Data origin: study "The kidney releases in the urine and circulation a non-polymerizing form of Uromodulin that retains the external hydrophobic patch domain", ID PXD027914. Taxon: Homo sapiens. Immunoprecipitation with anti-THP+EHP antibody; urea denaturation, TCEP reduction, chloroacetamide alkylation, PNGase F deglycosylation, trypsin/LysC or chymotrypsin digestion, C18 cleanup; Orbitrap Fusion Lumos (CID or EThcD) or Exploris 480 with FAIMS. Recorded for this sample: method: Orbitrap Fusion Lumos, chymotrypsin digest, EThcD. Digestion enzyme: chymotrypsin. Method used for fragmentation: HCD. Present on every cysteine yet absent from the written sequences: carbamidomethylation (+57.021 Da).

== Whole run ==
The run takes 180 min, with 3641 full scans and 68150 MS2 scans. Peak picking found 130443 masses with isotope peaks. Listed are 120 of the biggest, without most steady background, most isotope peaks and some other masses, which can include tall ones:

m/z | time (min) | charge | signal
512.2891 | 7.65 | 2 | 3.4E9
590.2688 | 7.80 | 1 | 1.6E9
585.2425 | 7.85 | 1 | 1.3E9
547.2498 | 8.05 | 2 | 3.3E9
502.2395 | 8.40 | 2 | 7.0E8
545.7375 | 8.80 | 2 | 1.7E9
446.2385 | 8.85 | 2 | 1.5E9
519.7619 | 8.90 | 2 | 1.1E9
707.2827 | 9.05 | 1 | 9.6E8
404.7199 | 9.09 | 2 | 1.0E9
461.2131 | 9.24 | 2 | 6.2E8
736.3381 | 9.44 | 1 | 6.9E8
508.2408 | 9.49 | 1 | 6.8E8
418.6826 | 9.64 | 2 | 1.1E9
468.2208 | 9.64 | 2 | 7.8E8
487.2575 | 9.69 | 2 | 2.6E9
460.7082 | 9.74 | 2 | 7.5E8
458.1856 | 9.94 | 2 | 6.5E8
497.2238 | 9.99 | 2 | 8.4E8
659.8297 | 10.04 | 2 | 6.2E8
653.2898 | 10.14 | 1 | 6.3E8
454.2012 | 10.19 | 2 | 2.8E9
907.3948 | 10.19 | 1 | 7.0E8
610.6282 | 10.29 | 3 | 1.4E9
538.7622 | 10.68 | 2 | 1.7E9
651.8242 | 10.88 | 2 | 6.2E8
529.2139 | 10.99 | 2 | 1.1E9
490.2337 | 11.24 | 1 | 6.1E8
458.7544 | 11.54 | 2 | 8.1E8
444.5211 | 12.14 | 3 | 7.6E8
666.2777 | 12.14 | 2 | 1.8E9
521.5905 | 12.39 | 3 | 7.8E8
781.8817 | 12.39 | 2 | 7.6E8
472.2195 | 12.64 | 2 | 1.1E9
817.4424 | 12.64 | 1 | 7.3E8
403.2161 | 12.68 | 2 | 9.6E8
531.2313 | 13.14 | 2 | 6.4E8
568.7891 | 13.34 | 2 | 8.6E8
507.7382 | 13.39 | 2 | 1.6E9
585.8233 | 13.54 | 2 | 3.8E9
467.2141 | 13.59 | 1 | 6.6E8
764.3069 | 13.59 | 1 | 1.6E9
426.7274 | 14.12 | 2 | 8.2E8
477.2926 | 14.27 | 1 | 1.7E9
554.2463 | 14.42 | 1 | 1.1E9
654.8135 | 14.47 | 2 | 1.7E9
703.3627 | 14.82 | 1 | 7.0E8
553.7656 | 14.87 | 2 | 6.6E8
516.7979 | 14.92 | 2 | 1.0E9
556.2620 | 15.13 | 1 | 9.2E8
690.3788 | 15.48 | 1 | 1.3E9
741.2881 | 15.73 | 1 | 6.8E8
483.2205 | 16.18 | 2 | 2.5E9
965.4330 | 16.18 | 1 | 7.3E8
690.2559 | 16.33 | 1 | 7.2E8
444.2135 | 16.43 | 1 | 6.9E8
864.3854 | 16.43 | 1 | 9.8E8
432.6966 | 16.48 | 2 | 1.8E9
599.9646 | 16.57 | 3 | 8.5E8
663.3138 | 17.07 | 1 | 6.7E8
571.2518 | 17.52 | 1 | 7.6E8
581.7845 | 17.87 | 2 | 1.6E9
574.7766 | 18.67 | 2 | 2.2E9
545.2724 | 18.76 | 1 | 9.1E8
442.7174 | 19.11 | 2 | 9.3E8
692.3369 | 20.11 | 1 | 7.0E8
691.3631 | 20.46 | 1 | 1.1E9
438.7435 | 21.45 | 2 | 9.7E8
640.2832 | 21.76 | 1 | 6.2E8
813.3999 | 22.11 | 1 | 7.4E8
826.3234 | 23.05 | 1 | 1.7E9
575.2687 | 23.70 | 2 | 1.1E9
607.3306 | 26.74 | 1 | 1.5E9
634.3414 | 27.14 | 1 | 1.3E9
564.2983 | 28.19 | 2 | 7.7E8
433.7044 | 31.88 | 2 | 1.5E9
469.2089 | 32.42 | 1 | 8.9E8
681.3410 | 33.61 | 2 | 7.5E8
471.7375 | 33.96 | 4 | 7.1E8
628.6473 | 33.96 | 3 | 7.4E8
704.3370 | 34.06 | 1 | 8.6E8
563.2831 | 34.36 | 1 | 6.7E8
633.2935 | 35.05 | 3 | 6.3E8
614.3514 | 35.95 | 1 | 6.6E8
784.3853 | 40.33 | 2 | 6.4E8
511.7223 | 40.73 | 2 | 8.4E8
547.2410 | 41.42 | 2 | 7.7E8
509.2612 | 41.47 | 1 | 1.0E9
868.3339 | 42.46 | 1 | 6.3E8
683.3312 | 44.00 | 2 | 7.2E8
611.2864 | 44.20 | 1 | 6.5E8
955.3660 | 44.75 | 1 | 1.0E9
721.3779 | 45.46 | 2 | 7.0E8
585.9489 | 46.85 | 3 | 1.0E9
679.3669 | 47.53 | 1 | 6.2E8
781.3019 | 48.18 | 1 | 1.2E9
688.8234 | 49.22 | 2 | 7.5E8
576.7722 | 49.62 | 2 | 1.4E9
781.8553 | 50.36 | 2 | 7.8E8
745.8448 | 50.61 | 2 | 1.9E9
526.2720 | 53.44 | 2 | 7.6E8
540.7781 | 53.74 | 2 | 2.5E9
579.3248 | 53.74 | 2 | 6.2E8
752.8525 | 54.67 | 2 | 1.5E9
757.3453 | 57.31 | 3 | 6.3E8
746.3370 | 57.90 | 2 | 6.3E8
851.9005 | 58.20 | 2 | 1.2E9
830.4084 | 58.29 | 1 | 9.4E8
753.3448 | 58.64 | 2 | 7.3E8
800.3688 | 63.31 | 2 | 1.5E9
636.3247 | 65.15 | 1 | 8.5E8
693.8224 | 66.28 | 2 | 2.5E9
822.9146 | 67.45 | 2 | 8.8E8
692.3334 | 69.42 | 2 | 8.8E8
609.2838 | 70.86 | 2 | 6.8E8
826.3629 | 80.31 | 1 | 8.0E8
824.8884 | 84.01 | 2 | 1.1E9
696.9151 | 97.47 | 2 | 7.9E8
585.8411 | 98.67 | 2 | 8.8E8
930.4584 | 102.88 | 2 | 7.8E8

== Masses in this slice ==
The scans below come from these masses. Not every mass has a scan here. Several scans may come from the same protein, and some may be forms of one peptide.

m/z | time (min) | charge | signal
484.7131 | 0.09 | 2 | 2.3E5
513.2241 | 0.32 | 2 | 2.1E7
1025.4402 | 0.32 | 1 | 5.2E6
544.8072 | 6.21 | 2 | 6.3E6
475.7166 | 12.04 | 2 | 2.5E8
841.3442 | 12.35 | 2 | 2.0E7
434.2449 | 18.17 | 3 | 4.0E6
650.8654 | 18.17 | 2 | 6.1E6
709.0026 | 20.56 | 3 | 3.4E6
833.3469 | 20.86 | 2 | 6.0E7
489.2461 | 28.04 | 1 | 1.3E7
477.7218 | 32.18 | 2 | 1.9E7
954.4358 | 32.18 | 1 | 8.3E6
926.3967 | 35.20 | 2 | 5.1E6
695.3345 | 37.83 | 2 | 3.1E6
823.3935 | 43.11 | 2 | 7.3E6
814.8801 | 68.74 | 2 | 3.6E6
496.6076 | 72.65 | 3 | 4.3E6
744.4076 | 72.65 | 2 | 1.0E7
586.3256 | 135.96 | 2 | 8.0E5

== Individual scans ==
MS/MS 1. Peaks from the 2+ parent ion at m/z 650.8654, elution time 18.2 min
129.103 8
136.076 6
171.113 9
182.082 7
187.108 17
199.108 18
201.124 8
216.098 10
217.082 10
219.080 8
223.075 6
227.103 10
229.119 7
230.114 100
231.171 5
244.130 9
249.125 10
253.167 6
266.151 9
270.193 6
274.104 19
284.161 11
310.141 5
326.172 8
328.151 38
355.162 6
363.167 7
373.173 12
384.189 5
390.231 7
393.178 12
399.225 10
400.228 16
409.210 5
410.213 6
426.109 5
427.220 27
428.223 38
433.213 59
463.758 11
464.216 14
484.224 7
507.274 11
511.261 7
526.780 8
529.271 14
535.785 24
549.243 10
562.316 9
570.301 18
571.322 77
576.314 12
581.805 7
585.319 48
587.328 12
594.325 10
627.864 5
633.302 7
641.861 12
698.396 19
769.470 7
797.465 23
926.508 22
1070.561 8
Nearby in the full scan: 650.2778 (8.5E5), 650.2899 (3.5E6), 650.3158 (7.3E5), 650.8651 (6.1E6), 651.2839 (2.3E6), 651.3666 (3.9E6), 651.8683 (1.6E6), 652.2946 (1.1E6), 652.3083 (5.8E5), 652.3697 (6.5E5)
Proposed peptide: LRDGQKVESGVL (prob. 0.99)
Fragment assignments: 231.17 y2, 244.13 SGV internal, 253.17 b2-NH3, 270.19 b2, 274.10 ESG internal, 373.17 VESG internal, 390.23 b7-H2O(2+), 463.76 b8(2+), 507.27 b9(2+), 526.78 b10-H2O(2+), 535.79 b10(2+), 570.30 b5, 576.31 b11-H2O(2+), 585.32 b11(2+), 594.33 y11(2+), 641.86 precursor-H2O(2+), 698.40 b6, 769.47 a7, 797.47 b7, 926.51 b8, 1070.56 b10

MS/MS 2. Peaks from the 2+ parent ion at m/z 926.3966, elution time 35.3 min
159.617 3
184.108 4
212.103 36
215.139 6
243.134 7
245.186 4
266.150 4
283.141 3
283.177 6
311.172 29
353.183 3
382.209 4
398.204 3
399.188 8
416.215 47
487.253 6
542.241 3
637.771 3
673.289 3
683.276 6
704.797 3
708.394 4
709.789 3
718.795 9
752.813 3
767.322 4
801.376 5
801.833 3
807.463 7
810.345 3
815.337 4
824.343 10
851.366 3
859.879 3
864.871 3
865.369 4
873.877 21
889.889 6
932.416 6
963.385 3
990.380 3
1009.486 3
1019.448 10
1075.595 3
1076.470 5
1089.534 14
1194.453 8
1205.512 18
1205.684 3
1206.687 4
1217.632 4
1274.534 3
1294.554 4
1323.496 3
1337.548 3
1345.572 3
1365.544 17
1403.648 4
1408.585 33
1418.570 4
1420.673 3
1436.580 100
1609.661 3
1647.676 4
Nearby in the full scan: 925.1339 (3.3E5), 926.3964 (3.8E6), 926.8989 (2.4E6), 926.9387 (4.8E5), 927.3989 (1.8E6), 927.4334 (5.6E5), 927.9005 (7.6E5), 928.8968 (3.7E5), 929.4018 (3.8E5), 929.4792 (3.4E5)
Proposed peptide: LEGEESRMSGECAPNVS (prob. 0.99)
Fragment assignments: 184.11 PN-CO internal, 212.10 PN internal, 215.14 a2, 243.13 b2, 283.14 APN internal, 311.17 PNV internal, 382.21 APNV internal, 398.20 y4-H2O, 399.19 y4-NH3, 416.22 y4, 487.25 y5, 683.28 b12(2+), 709.79 b13-H2O(2+), 718.80 b13(2+), 767.32 b14(2+), 801.38 b7, 815.34 y8-H2O, 824.34 b15(2+), 864.87 b16-H2O(2+), 865.37 b16-NH3(2+), 873.88 b16(2+), 932.42 b8, 1019.45 b9, 1076.47 b10, 1205.51 b11, 1294.55 y12, 1337.55 a12, 1365.54 b12, 1408.59 a13, 1418.57 b13-H2O, 1436.58 b13, 1609.66 y15, 1647.68 b15

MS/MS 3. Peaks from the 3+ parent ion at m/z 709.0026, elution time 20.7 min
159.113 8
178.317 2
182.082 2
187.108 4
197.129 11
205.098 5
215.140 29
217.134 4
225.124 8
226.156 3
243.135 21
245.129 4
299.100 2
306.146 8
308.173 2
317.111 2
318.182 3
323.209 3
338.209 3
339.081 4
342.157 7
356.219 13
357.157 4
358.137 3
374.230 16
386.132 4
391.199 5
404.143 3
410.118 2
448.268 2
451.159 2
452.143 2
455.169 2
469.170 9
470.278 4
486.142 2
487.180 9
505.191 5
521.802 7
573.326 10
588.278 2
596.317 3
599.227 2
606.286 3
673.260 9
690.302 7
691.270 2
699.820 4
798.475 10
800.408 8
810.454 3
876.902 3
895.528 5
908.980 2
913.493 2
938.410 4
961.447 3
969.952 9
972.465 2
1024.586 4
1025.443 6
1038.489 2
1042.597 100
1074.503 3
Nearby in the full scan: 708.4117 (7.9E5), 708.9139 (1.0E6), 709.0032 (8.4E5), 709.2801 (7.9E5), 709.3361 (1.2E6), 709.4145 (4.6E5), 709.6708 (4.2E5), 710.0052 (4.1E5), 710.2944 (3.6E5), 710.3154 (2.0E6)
Proposed peptide: SVSVSTSHTTISGGGSRGGGGGGY (prob. 0.60)
Fragment assignments: 159.11 a2, 182.08 y1, 187.11 b2, 876.90 y20(2+), 938.41 y12, 961.45 y22-NH3(2+), 969.95 y22(2+), 972.47 b23(2+), 1025.44 y13

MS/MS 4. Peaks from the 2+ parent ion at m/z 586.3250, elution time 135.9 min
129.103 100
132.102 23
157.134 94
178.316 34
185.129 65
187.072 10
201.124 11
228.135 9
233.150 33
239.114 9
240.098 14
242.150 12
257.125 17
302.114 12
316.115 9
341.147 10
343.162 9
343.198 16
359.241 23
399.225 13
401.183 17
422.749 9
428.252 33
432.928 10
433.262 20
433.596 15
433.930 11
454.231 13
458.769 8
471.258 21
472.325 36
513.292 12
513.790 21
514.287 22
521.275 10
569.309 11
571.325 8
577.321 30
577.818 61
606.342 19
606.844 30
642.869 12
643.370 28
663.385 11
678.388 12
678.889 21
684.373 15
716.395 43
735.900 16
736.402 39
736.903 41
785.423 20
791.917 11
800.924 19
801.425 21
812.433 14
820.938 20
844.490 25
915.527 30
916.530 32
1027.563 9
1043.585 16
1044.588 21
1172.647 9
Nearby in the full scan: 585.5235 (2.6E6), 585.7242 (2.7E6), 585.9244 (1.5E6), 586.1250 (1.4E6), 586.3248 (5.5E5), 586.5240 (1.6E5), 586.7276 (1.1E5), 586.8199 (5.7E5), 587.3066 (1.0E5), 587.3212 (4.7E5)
Proposed peptide: QQAKEDLARL (prob. 0.99)
Fragment assignments: 132.10 y1, 239.11 b2-H2O, 240.10 b2-NH3, 257.13 b2, 359.24 y3, 422.75 y7(2+), 472.33 y4, 513.29 y9-H2O(2+), 577.32 precursor-H2O(2+), 577.82 precursor-NH3(2+), 716.40 y6, 844.49 y7, 915.53 y8, 916.53 y8 isotope, 1043.59 y9

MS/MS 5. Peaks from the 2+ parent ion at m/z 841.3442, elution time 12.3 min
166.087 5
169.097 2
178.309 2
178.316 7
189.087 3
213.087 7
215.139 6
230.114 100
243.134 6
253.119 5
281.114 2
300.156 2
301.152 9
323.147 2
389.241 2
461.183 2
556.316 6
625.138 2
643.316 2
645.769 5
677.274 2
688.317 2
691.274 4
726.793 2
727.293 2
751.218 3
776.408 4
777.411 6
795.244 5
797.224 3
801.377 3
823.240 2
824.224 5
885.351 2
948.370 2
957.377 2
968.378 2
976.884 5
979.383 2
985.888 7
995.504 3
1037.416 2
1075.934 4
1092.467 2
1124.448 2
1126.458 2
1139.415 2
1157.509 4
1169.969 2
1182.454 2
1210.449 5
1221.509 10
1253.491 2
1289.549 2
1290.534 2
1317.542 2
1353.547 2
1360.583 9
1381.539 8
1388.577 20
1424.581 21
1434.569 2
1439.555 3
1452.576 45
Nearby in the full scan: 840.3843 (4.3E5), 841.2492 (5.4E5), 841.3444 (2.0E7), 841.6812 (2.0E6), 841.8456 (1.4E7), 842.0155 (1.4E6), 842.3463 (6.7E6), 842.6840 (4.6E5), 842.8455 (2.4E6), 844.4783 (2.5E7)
Relative to scan 2, this peptide measures about 170.10 Da lighter. Recurring here: that scan's b2 and b7. Moved by the same mass: that scan's y12 to 1124.45 (y10 here), y15 to 1439.56 (y13 here).
Proposed peptide: LEGEESRM(+15.99)SGECAPN (prob. 0.99)
Fragment assignments: 169.10 AP internal, 213.09 y2-NH3, 215.14 a2, 230.11 y2, 243.13 b2, 300.16 b3, 301.15 y3, 461.18 y4, 691.27 b12(2+), 726.79 b13(2+), 727.29 b13(2+) isotope, 801.38 b7, 1037.42 y9, 1092.47 b10, 1124.45 y10, 1157.51 b11-CH4SO, 1221.51 b11, 1253.49 y11, 1317.54 b12-CH4SO, 1353.55 a12, 1381.54 b12, 1388.58 b13-CH4SO, 1424.58 a13, 1434.57 b13-H2O, 1439.56 y13, 1452.58 b13

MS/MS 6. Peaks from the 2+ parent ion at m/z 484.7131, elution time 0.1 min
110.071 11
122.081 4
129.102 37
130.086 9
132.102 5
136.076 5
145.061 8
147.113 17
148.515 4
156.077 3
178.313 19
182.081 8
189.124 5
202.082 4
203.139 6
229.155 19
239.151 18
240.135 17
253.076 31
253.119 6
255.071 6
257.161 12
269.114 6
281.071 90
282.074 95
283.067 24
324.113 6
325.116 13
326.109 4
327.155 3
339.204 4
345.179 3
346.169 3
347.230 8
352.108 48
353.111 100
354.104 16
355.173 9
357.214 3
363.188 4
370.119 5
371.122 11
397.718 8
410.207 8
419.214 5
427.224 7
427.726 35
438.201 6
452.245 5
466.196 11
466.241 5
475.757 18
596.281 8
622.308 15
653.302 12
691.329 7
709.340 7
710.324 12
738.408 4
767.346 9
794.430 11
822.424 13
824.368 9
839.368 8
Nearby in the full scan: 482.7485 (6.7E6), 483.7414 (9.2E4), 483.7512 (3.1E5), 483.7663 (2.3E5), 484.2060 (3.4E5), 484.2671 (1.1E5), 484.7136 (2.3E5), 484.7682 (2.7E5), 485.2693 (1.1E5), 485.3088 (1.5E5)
Proposed peptide: SGGGGGGGRGSY (prob. 0.90)
Fragment assignments: 136.08 imm. Y, 145.06 b2, 182.08 y1, 202.08 b3, 269.11 y2, 327.16 y7(2+), 596.28 y6, 653.30 y7, 710.32 y8, 767.35 y9, 824.37 y10

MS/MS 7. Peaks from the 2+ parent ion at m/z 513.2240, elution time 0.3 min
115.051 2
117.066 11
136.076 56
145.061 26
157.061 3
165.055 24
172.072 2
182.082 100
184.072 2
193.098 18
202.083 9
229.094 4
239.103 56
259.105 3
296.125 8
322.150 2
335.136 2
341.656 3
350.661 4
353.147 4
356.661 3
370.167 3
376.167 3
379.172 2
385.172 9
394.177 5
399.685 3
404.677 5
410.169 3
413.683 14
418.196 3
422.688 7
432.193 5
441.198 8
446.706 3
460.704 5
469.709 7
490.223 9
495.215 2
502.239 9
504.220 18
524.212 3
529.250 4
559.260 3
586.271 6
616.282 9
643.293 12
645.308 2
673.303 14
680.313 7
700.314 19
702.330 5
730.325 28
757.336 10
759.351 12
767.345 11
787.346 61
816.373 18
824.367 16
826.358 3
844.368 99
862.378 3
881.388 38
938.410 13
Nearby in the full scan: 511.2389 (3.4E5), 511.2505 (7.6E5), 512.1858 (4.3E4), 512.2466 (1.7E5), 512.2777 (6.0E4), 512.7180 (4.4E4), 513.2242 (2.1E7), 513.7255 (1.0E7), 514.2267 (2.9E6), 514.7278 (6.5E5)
Proposed peptide: SGGGSRGGGGGGY (prob. 0.99)
Fragment assignments: 115.05 GG internal, 117.07 a2, 136.08 imm. Y, 145.06 b2, 172.07 GGG internal, 182.08 y1, 184.07 b3-H2O, 202.08 b3, 229.09 GGGG internal, 239.10 y2, 259.11 b4, 296.13 y3, 335.14 y4-H2O, 353.15 y4, 356.66 b10-H2O(2+), 385.17 b11-H2O(2+), 394.18 b11(2+), 410.17 y5, 413.68 b12-H2O(2+), 422.69 b12(2+), 432.19 y11-H2O(2+), 441.20 y11(2+), 460.70 y12-H2O(2+), 469.71 y12(2+), 502.24 b6, 504.22 precursor-H2O(2+), 524.21 y7, 559.26 b7, 616.28 b8, 645.31 a9, 673.30 b9, 680.31 y8, 702.33 a10, 730.33 b10, 759.35 a11, 767.35 y9, 787.35 b11, 816.37 a12, 824.37 y10, 826.36 b12-H2O, 844.37 b12, 881.39 y11, 938.41 y12

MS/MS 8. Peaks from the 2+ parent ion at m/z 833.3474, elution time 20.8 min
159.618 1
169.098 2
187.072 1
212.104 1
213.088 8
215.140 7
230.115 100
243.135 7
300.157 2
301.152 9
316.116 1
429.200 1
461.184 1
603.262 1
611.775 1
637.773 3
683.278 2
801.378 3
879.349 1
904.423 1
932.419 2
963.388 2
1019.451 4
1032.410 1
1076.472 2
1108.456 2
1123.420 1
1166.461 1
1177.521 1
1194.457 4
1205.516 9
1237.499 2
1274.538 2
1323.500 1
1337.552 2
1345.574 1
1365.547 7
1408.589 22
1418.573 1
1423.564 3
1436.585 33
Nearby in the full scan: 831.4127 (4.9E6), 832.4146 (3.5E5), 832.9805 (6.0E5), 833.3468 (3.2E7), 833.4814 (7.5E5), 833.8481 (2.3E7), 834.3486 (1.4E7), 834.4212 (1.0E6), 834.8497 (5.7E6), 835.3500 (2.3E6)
Compared with scan 5, this peptide measures about 15.99 Da lighter. Shared peaks include that scan's b2, b3, b7, y2, y3 and y4. Shifted by that mass, divided by the ion's charge: scan 5's b10 to 1076.47, b11 to 1205.52, b12 to 1365.55, b12(2+) to 683.28, b13 to 1436.59.
Proposed peptide: LEGEESRMSGECAPN (prob. 0.99)
Fragment assignments: 169.10 AP internal, 187.07 EG internal, 212.10 y2-H2O, 213.09 y2-NH3, 215.14 a2, 230.12 y2, 243.14 b2, 300.16 b3, 301.15 y3, 316.12 EGE internal, 429.20 b4, 461.18 y4, 603.26 b11(2+), 683.28 b12(2+), 801.38 b7, 904.42 a8, 932.42 b8, 1019.45 b9, 1076.47 b10, 1108.46 y10, 1177.52 a11, 1205.52 b11, 1237.50 y11, 1337.55 a12, 1365.55 b12, 1408.59 a13, 1418.57 b13-H2O, 1423.56 y13, 1436.59 b13

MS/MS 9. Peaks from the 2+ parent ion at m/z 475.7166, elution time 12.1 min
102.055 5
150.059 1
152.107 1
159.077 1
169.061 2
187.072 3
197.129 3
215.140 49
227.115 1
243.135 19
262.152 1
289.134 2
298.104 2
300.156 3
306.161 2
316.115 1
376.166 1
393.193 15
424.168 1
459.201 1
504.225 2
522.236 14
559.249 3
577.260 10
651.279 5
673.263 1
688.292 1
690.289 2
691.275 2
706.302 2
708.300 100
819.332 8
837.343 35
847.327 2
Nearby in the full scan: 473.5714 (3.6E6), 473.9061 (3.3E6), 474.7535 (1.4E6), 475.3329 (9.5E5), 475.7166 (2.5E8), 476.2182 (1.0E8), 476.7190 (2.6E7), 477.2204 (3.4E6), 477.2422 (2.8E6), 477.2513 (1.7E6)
Relative to scan 8, this peptide measures about 715.26 Da lighter. The peaks in common include scan 8's b2 and b3. Shifted by that mass: scan 8's y10 to 393.19 (y3 here), y11 to 522.24 (y4 here), y13 to 708.30 (y6 here).
Proposed peptide: LEGEESRM (prob. 0.99)
Fragment assignments: 102.06 imm. E, 150.06 y1, 159.08 EG-CO internal, 169.06 EG-H2O internal, 187.07 EG internal, 215.14 a2, 243.14 b2, 289.13 y2-NH3, 298.10 EGE-H2O internal, 300.16 b3, 306.16 y2, 316.12 EGE internal, 376.17 y3-NH3, 393.19 y3, 504.23 y4-H2O, 522.24 y4, 651.28 y5, 690.29 y6-H2O, 691.28 y6-NH3, 708.30 y6, 819.33 y7-H2O, 837.34 y7

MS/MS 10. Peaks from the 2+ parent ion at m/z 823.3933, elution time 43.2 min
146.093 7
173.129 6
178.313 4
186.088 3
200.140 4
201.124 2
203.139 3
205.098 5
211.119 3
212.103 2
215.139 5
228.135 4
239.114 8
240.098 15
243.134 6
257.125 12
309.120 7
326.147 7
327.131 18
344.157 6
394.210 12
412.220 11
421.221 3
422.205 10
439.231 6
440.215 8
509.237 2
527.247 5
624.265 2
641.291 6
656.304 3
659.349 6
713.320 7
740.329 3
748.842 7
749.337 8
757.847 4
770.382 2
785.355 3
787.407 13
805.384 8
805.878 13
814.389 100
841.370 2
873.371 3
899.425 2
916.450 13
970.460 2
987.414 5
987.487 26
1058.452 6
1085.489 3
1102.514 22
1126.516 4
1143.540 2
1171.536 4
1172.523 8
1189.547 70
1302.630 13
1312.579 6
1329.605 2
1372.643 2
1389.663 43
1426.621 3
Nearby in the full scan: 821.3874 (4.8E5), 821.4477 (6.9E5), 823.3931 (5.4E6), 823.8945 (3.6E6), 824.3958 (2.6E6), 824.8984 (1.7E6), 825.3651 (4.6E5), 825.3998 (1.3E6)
Proposed peptide: QQSISDAEQRGENAL (prob. 0.99)
Fragment assignments: 173.13 SI-CO internal, 186.09 NA internal, 201.12 SI internal, 203.14 y2, 239.11 b2-H2O, 240.10 b2-NH3, 257.13 b2, 326.15 b3-H2O, 327.13 b3-NH3, 344.16 b3, 394.21 y7(2+), 439.23 b4-H2O, 440.22 b4-NH3, 527.25 b5-NH3, 641.29 b6-H2O, 656.30 b12-H2O(2+), 659.35 y6, 748.84 b14-H2O(2+), 749.34 b14-NH3(2+), 757.85 b14(2+), 770.38 y7-NH3, 787.41 y7, 814.39 precursor-H2O(2+), 841.37 b8-H2O, 899.43 y8-NH3, 916.45 y8, 970.46 y9-NH3, 987.49 y9, 1085.49 y10-NH3, 1102.51 y10, 1126.52 b10-NH3, 1143.54 b10, 1171.54 y11-H2O, 1172.52 y11-NH3, 1189.55 y11, 1302.63 y12, 1312.58 b12-NH3, 1329.61 b12, 1372.64 y13-NH3, 1389.66 y13, 1426.62 b13-NH3

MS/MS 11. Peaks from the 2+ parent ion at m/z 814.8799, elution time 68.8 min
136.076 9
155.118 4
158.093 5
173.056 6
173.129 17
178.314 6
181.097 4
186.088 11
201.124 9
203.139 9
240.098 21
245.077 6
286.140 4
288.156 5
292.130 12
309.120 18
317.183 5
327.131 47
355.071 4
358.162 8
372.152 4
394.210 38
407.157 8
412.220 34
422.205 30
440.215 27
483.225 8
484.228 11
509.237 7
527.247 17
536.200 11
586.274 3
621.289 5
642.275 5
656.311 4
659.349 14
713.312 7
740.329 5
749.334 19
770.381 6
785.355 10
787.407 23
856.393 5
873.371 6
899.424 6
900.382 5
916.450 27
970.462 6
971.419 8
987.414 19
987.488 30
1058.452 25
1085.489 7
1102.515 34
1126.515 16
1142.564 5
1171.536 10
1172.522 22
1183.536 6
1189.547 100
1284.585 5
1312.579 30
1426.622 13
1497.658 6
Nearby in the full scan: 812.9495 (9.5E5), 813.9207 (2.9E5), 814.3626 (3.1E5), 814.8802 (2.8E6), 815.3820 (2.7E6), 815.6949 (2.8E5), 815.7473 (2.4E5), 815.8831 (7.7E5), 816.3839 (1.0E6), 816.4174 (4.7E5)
Relative to scan 10, this peptide measures about 17.03 Da lighter. The peaks in common include that scan's y2, y6, y7, y7(2+), y8, y9, y10 and y11. Shifted by that mass, divided by the ion's charge: scan 10's b2 to 240.10, b3 to 327.13, b10 to 1126.52, b12 to 1312.58, b14(2+) to 749.33.
Proposed peptide: (-17.03)-QQSISDAEQRGENAL (prob. 0.99)
Fragment assignments: 158.09 NA-CO internal, 173.13 SI-CO internal, 186.09 NA internal, 201.12 SI internal, 203.14 y2, 240.10 b2, 288.16 SIS internal, 309.12 b3-H2O, 317.18 y3, 327.13 b3, 372.15 GENA internal, 394.21 y7(2+), 412.22 a4, 422.21 b4-H2O, 440.22 b4, 509.24 b5-H2O, 527.25 b5, 586.27 y11-H2O(2+), 642.28 b6, 659.35 y6, 713.31 b7, 740.33 b14-H2O(2+), 749.33 b14(2+), 770.38 y7-NH3, 787.41 y7, 899.42 y8-NH3, 916.45 y8, 970.46 y9-NH3, 987.49 y9, 1085.49 y10-NH3, 1102.52 y10, 1126.52 b10, 1171.54 y11-H2O, 1172.52 y11-NH3, 1183.54 b11, 1189.55 y11, 1284.59 a12, 1312.58 b12, 1426.62 b13, 1497.66 b14

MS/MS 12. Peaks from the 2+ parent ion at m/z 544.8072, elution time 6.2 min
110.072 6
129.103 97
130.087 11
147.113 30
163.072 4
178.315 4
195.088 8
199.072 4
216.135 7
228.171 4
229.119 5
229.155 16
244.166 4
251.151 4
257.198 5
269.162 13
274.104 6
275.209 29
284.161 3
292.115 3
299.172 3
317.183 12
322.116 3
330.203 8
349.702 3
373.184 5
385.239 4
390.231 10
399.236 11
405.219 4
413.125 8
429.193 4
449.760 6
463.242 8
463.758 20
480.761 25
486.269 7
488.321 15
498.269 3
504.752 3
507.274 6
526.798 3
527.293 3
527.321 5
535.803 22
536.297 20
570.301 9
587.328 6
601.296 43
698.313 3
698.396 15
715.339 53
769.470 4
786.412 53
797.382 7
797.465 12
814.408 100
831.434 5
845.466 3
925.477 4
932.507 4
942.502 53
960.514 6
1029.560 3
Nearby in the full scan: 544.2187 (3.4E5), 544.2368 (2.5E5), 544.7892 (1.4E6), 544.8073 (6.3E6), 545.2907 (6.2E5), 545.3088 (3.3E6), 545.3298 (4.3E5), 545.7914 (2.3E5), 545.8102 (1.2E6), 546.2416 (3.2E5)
Proposed peptide: RSEIDNVKK (prob. 0.99)
Fragment assignments: 129.10 y1-H2O, 130.09 y1-NH3, 147.11 y1, 228.17 VK internal, 229.12 ID internal, 257.20 y2-H2O, 275.21 y2, 373.18 b3, 463.24 b8-NH3(2+), 486.27 b4, 488.32 y4, 535.80 precursor-H2O(2+), 536.30 precursor-NH3(2+), 601.30 b5, 698.31 b6-NH3, 715.34 b6, 786.41 a7, 797.38 b7-NH3, 814.41 b7, 925.48 b8-NH3, 932.51 y8, 942.50 b8

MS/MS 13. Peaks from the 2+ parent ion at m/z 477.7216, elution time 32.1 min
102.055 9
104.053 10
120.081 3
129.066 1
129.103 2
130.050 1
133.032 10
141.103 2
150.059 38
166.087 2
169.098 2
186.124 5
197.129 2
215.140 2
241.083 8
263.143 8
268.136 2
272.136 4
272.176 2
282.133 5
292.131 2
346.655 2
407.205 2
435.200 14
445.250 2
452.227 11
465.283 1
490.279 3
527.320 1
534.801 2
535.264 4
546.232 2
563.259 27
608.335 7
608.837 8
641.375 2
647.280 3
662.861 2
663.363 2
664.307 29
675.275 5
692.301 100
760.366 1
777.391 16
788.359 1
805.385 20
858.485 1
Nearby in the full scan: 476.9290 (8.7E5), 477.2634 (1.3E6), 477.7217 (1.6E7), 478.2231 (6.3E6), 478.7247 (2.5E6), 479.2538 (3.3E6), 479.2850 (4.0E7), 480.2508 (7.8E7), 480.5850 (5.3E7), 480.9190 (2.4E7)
Proposed peptide: RDYQELM (prob. 0.99)
Fragment assignments: 102.06 imm. E, 104.05 imm. M, 150.06 y1, 263.14 y2, 272.14 b2, 282.13 b4(2+), 292.13 YQ internal, 346.66 b5(2+), 407.21 a3, 435.20 b3, 535.26 a4, 546.23 b4-NH3, 563.26 b4, 664.31 a5, 675.28 b5-NH3, 692.30 b5, 777.39 a6, 788.36 b6-NH3, 805.39 b6

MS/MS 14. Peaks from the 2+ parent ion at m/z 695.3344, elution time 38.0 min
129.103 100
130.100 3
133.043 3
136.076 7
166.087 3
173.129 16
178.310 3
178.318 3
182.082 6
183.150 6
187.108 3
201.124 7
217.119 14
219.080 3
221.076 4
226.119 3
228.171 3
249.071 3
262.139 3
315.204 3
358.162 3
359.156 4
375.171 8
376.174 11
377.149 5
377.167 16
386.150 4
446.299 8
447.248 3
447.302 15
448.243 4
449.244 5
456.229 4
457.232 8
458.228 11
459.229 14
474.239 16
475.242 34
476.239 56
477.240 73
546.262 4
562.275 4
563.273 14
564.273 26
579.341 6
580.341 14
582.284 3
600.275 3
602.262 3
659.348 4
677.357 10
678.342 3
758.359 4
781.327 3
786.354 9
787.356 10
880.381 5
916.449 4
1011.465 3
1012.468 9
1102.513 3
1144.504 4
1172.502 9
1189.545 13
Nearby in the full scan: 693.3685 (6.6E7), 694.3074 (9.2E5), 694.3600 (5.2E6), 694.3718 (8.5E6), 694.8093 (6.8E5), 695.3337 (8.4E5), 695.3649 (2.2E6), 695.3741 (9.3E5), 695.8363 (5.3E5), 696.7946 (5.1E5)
Proposed peptide: SISDAEQRGENAL (prob. 0.30)
Fragment assignments: 173.13 a2, 201.12 b2, 659.35 y6, 916.45 y8, 1102.51 y10, 1189.55 y11

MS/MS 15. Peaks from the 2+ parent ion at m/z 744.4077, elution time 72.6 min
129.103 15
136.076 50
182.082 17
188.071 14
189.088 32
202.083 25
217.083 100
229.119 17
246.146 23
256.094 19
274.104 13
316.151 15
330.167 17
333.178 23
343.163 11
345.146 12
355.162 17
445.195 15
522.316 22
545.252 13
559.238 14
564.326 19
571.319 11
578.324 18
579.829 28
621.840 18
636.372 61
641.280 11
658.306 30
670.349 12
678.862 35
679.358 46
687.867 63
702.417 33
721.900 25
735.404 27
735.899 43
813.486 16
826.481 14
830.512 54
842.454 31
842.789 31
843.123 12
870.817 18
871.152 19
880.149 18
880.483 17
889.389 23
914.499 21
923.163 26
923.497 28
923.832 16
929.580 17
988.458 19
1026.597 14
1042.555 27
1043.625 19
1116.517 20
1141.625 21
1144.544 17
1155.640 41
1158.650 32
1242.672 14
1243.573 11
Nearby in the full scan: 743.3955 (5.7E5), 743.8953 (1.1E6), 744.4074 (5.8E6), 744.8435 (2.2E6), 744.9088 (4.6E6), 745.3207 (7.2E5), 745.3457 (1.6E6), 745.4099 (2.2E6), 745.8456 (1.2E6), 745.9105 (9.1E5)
Proposed peptide: SEIDNVKKQISNL (prob. 0.99)
Fragment assignments: 189.09 a2, 202.08 SN internal, 217.08 b2, 229.12 y2-NH3, 246.15 y2, 316.15 y3-NH3, 330.17 b3, 333.18 y3, 343.16 IDN internal, 445.20 b4, 522.32 y9(2+), 559.24 b5, 571.32 y10-NH3(2+), 578.32 b10(2+), 579.83 y10(2+), 621.84 b11(2+), 636.37 y11(2+), 641.28 b6-NH3, 658.31 b6, 670.35 b12-NH3(2+), 678.86 b12(2+), 679.36 b12(2+) isotope, 702.42 y6, 735.40 precursor-H2O(2+), 735.90 precursor-NH3(2+), 813.49 y7-NH3, 830.51 y7, 914.50 b8, 929.58 y8, 1026.60 y9-NH3, 1042.56 b9, 1043.63 y9, 1141.63 y10-NH3, 1155.64 b10, 1158.65 y10, 1242.67 b11

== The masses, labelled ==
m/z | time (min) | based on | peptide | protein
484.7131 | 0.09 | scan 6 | SGGGGGGGRGSY | KRT1 (or a close relative), a contaminant
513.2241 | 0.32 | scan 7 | SGGGSRGGGGGGY | KRT1 (or a close relative), a contaminant
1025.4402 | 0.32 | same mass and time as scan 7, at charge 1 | SGGGSRGGGGGGY | KRT1 (or a close relative), a contaminant
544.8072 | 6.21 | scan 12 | RSEIDNVKK | KRT1 (or a close relative), a contaminant
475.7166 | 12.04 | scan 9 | LEGEESRM | KRT1 (or a close relative), a contaminant
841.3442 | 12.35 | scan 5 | LEGEESRM(+15.99)SGECAPN | KRT1 (or a close relative), a contaminant
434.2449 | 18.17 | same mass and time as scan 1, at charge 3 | LRDGQKVESGVL | -
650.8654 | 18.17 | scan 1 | LRDGQKVESGVL | -
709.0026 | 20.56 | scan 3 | SVSVSTSHTTISGGGSRGGGGGGY (uncertain) | KRT1 (or a close relative), a contaminant, if the peptide is right
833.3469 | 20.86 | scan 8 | LEGEESRMSGECAPN | KRT1 (or a close relative), a contaminant
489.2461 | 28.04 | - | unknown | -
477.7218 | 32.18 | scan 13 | RDYQELM | KRT1 (or a close relative), a contaminant
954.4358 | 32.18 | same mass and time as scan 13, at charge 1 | RDYQELM | KRT1 (or a close relative), a contaminant
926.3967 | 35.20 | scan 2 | LEGEESRMSGECAPNVS | KRT1 (or a close relative), a contaminant
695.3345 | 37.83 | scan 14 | SISDAEQRGENAL (only a guess) | KRT1 (or a close relative), a contaminant, if the peptide is right
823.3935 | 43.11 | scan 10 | QQSISDAEQRGENAL | KRT1 (or a close relative), a contaminant
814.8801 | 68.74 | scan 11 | (-17.03)-QQSISDAEQRGENAL | KRT1 (or a close relative), a contaminant
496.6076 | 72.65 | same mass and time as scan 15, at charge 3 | SEIDNVKKQISNL | KRT1 (or a close relative), a contaminant
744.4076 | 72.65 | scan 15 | SEIDNVKKQISNL | KRT1 (or a close relative), a contaminant
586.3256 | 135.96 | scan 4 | QQAKEDLARL | KRT1 (or a close relative), a contaminant

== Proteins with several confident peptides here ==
- Scans 2, 4, 5, 6, 7, 8, 9, 10, 11, 12, 13 and 15: 10 peptides of Keratin, type II cytoskeletal 1 (KRT1, P04264), a common contaminant. These scans cover residues 409-437, 452-461, 463-469, 486-502, 513-525 and 541-552 of its 644 residues. 3 of the peptides could also come from a close relative. Scans 3 and 14 may belong here too.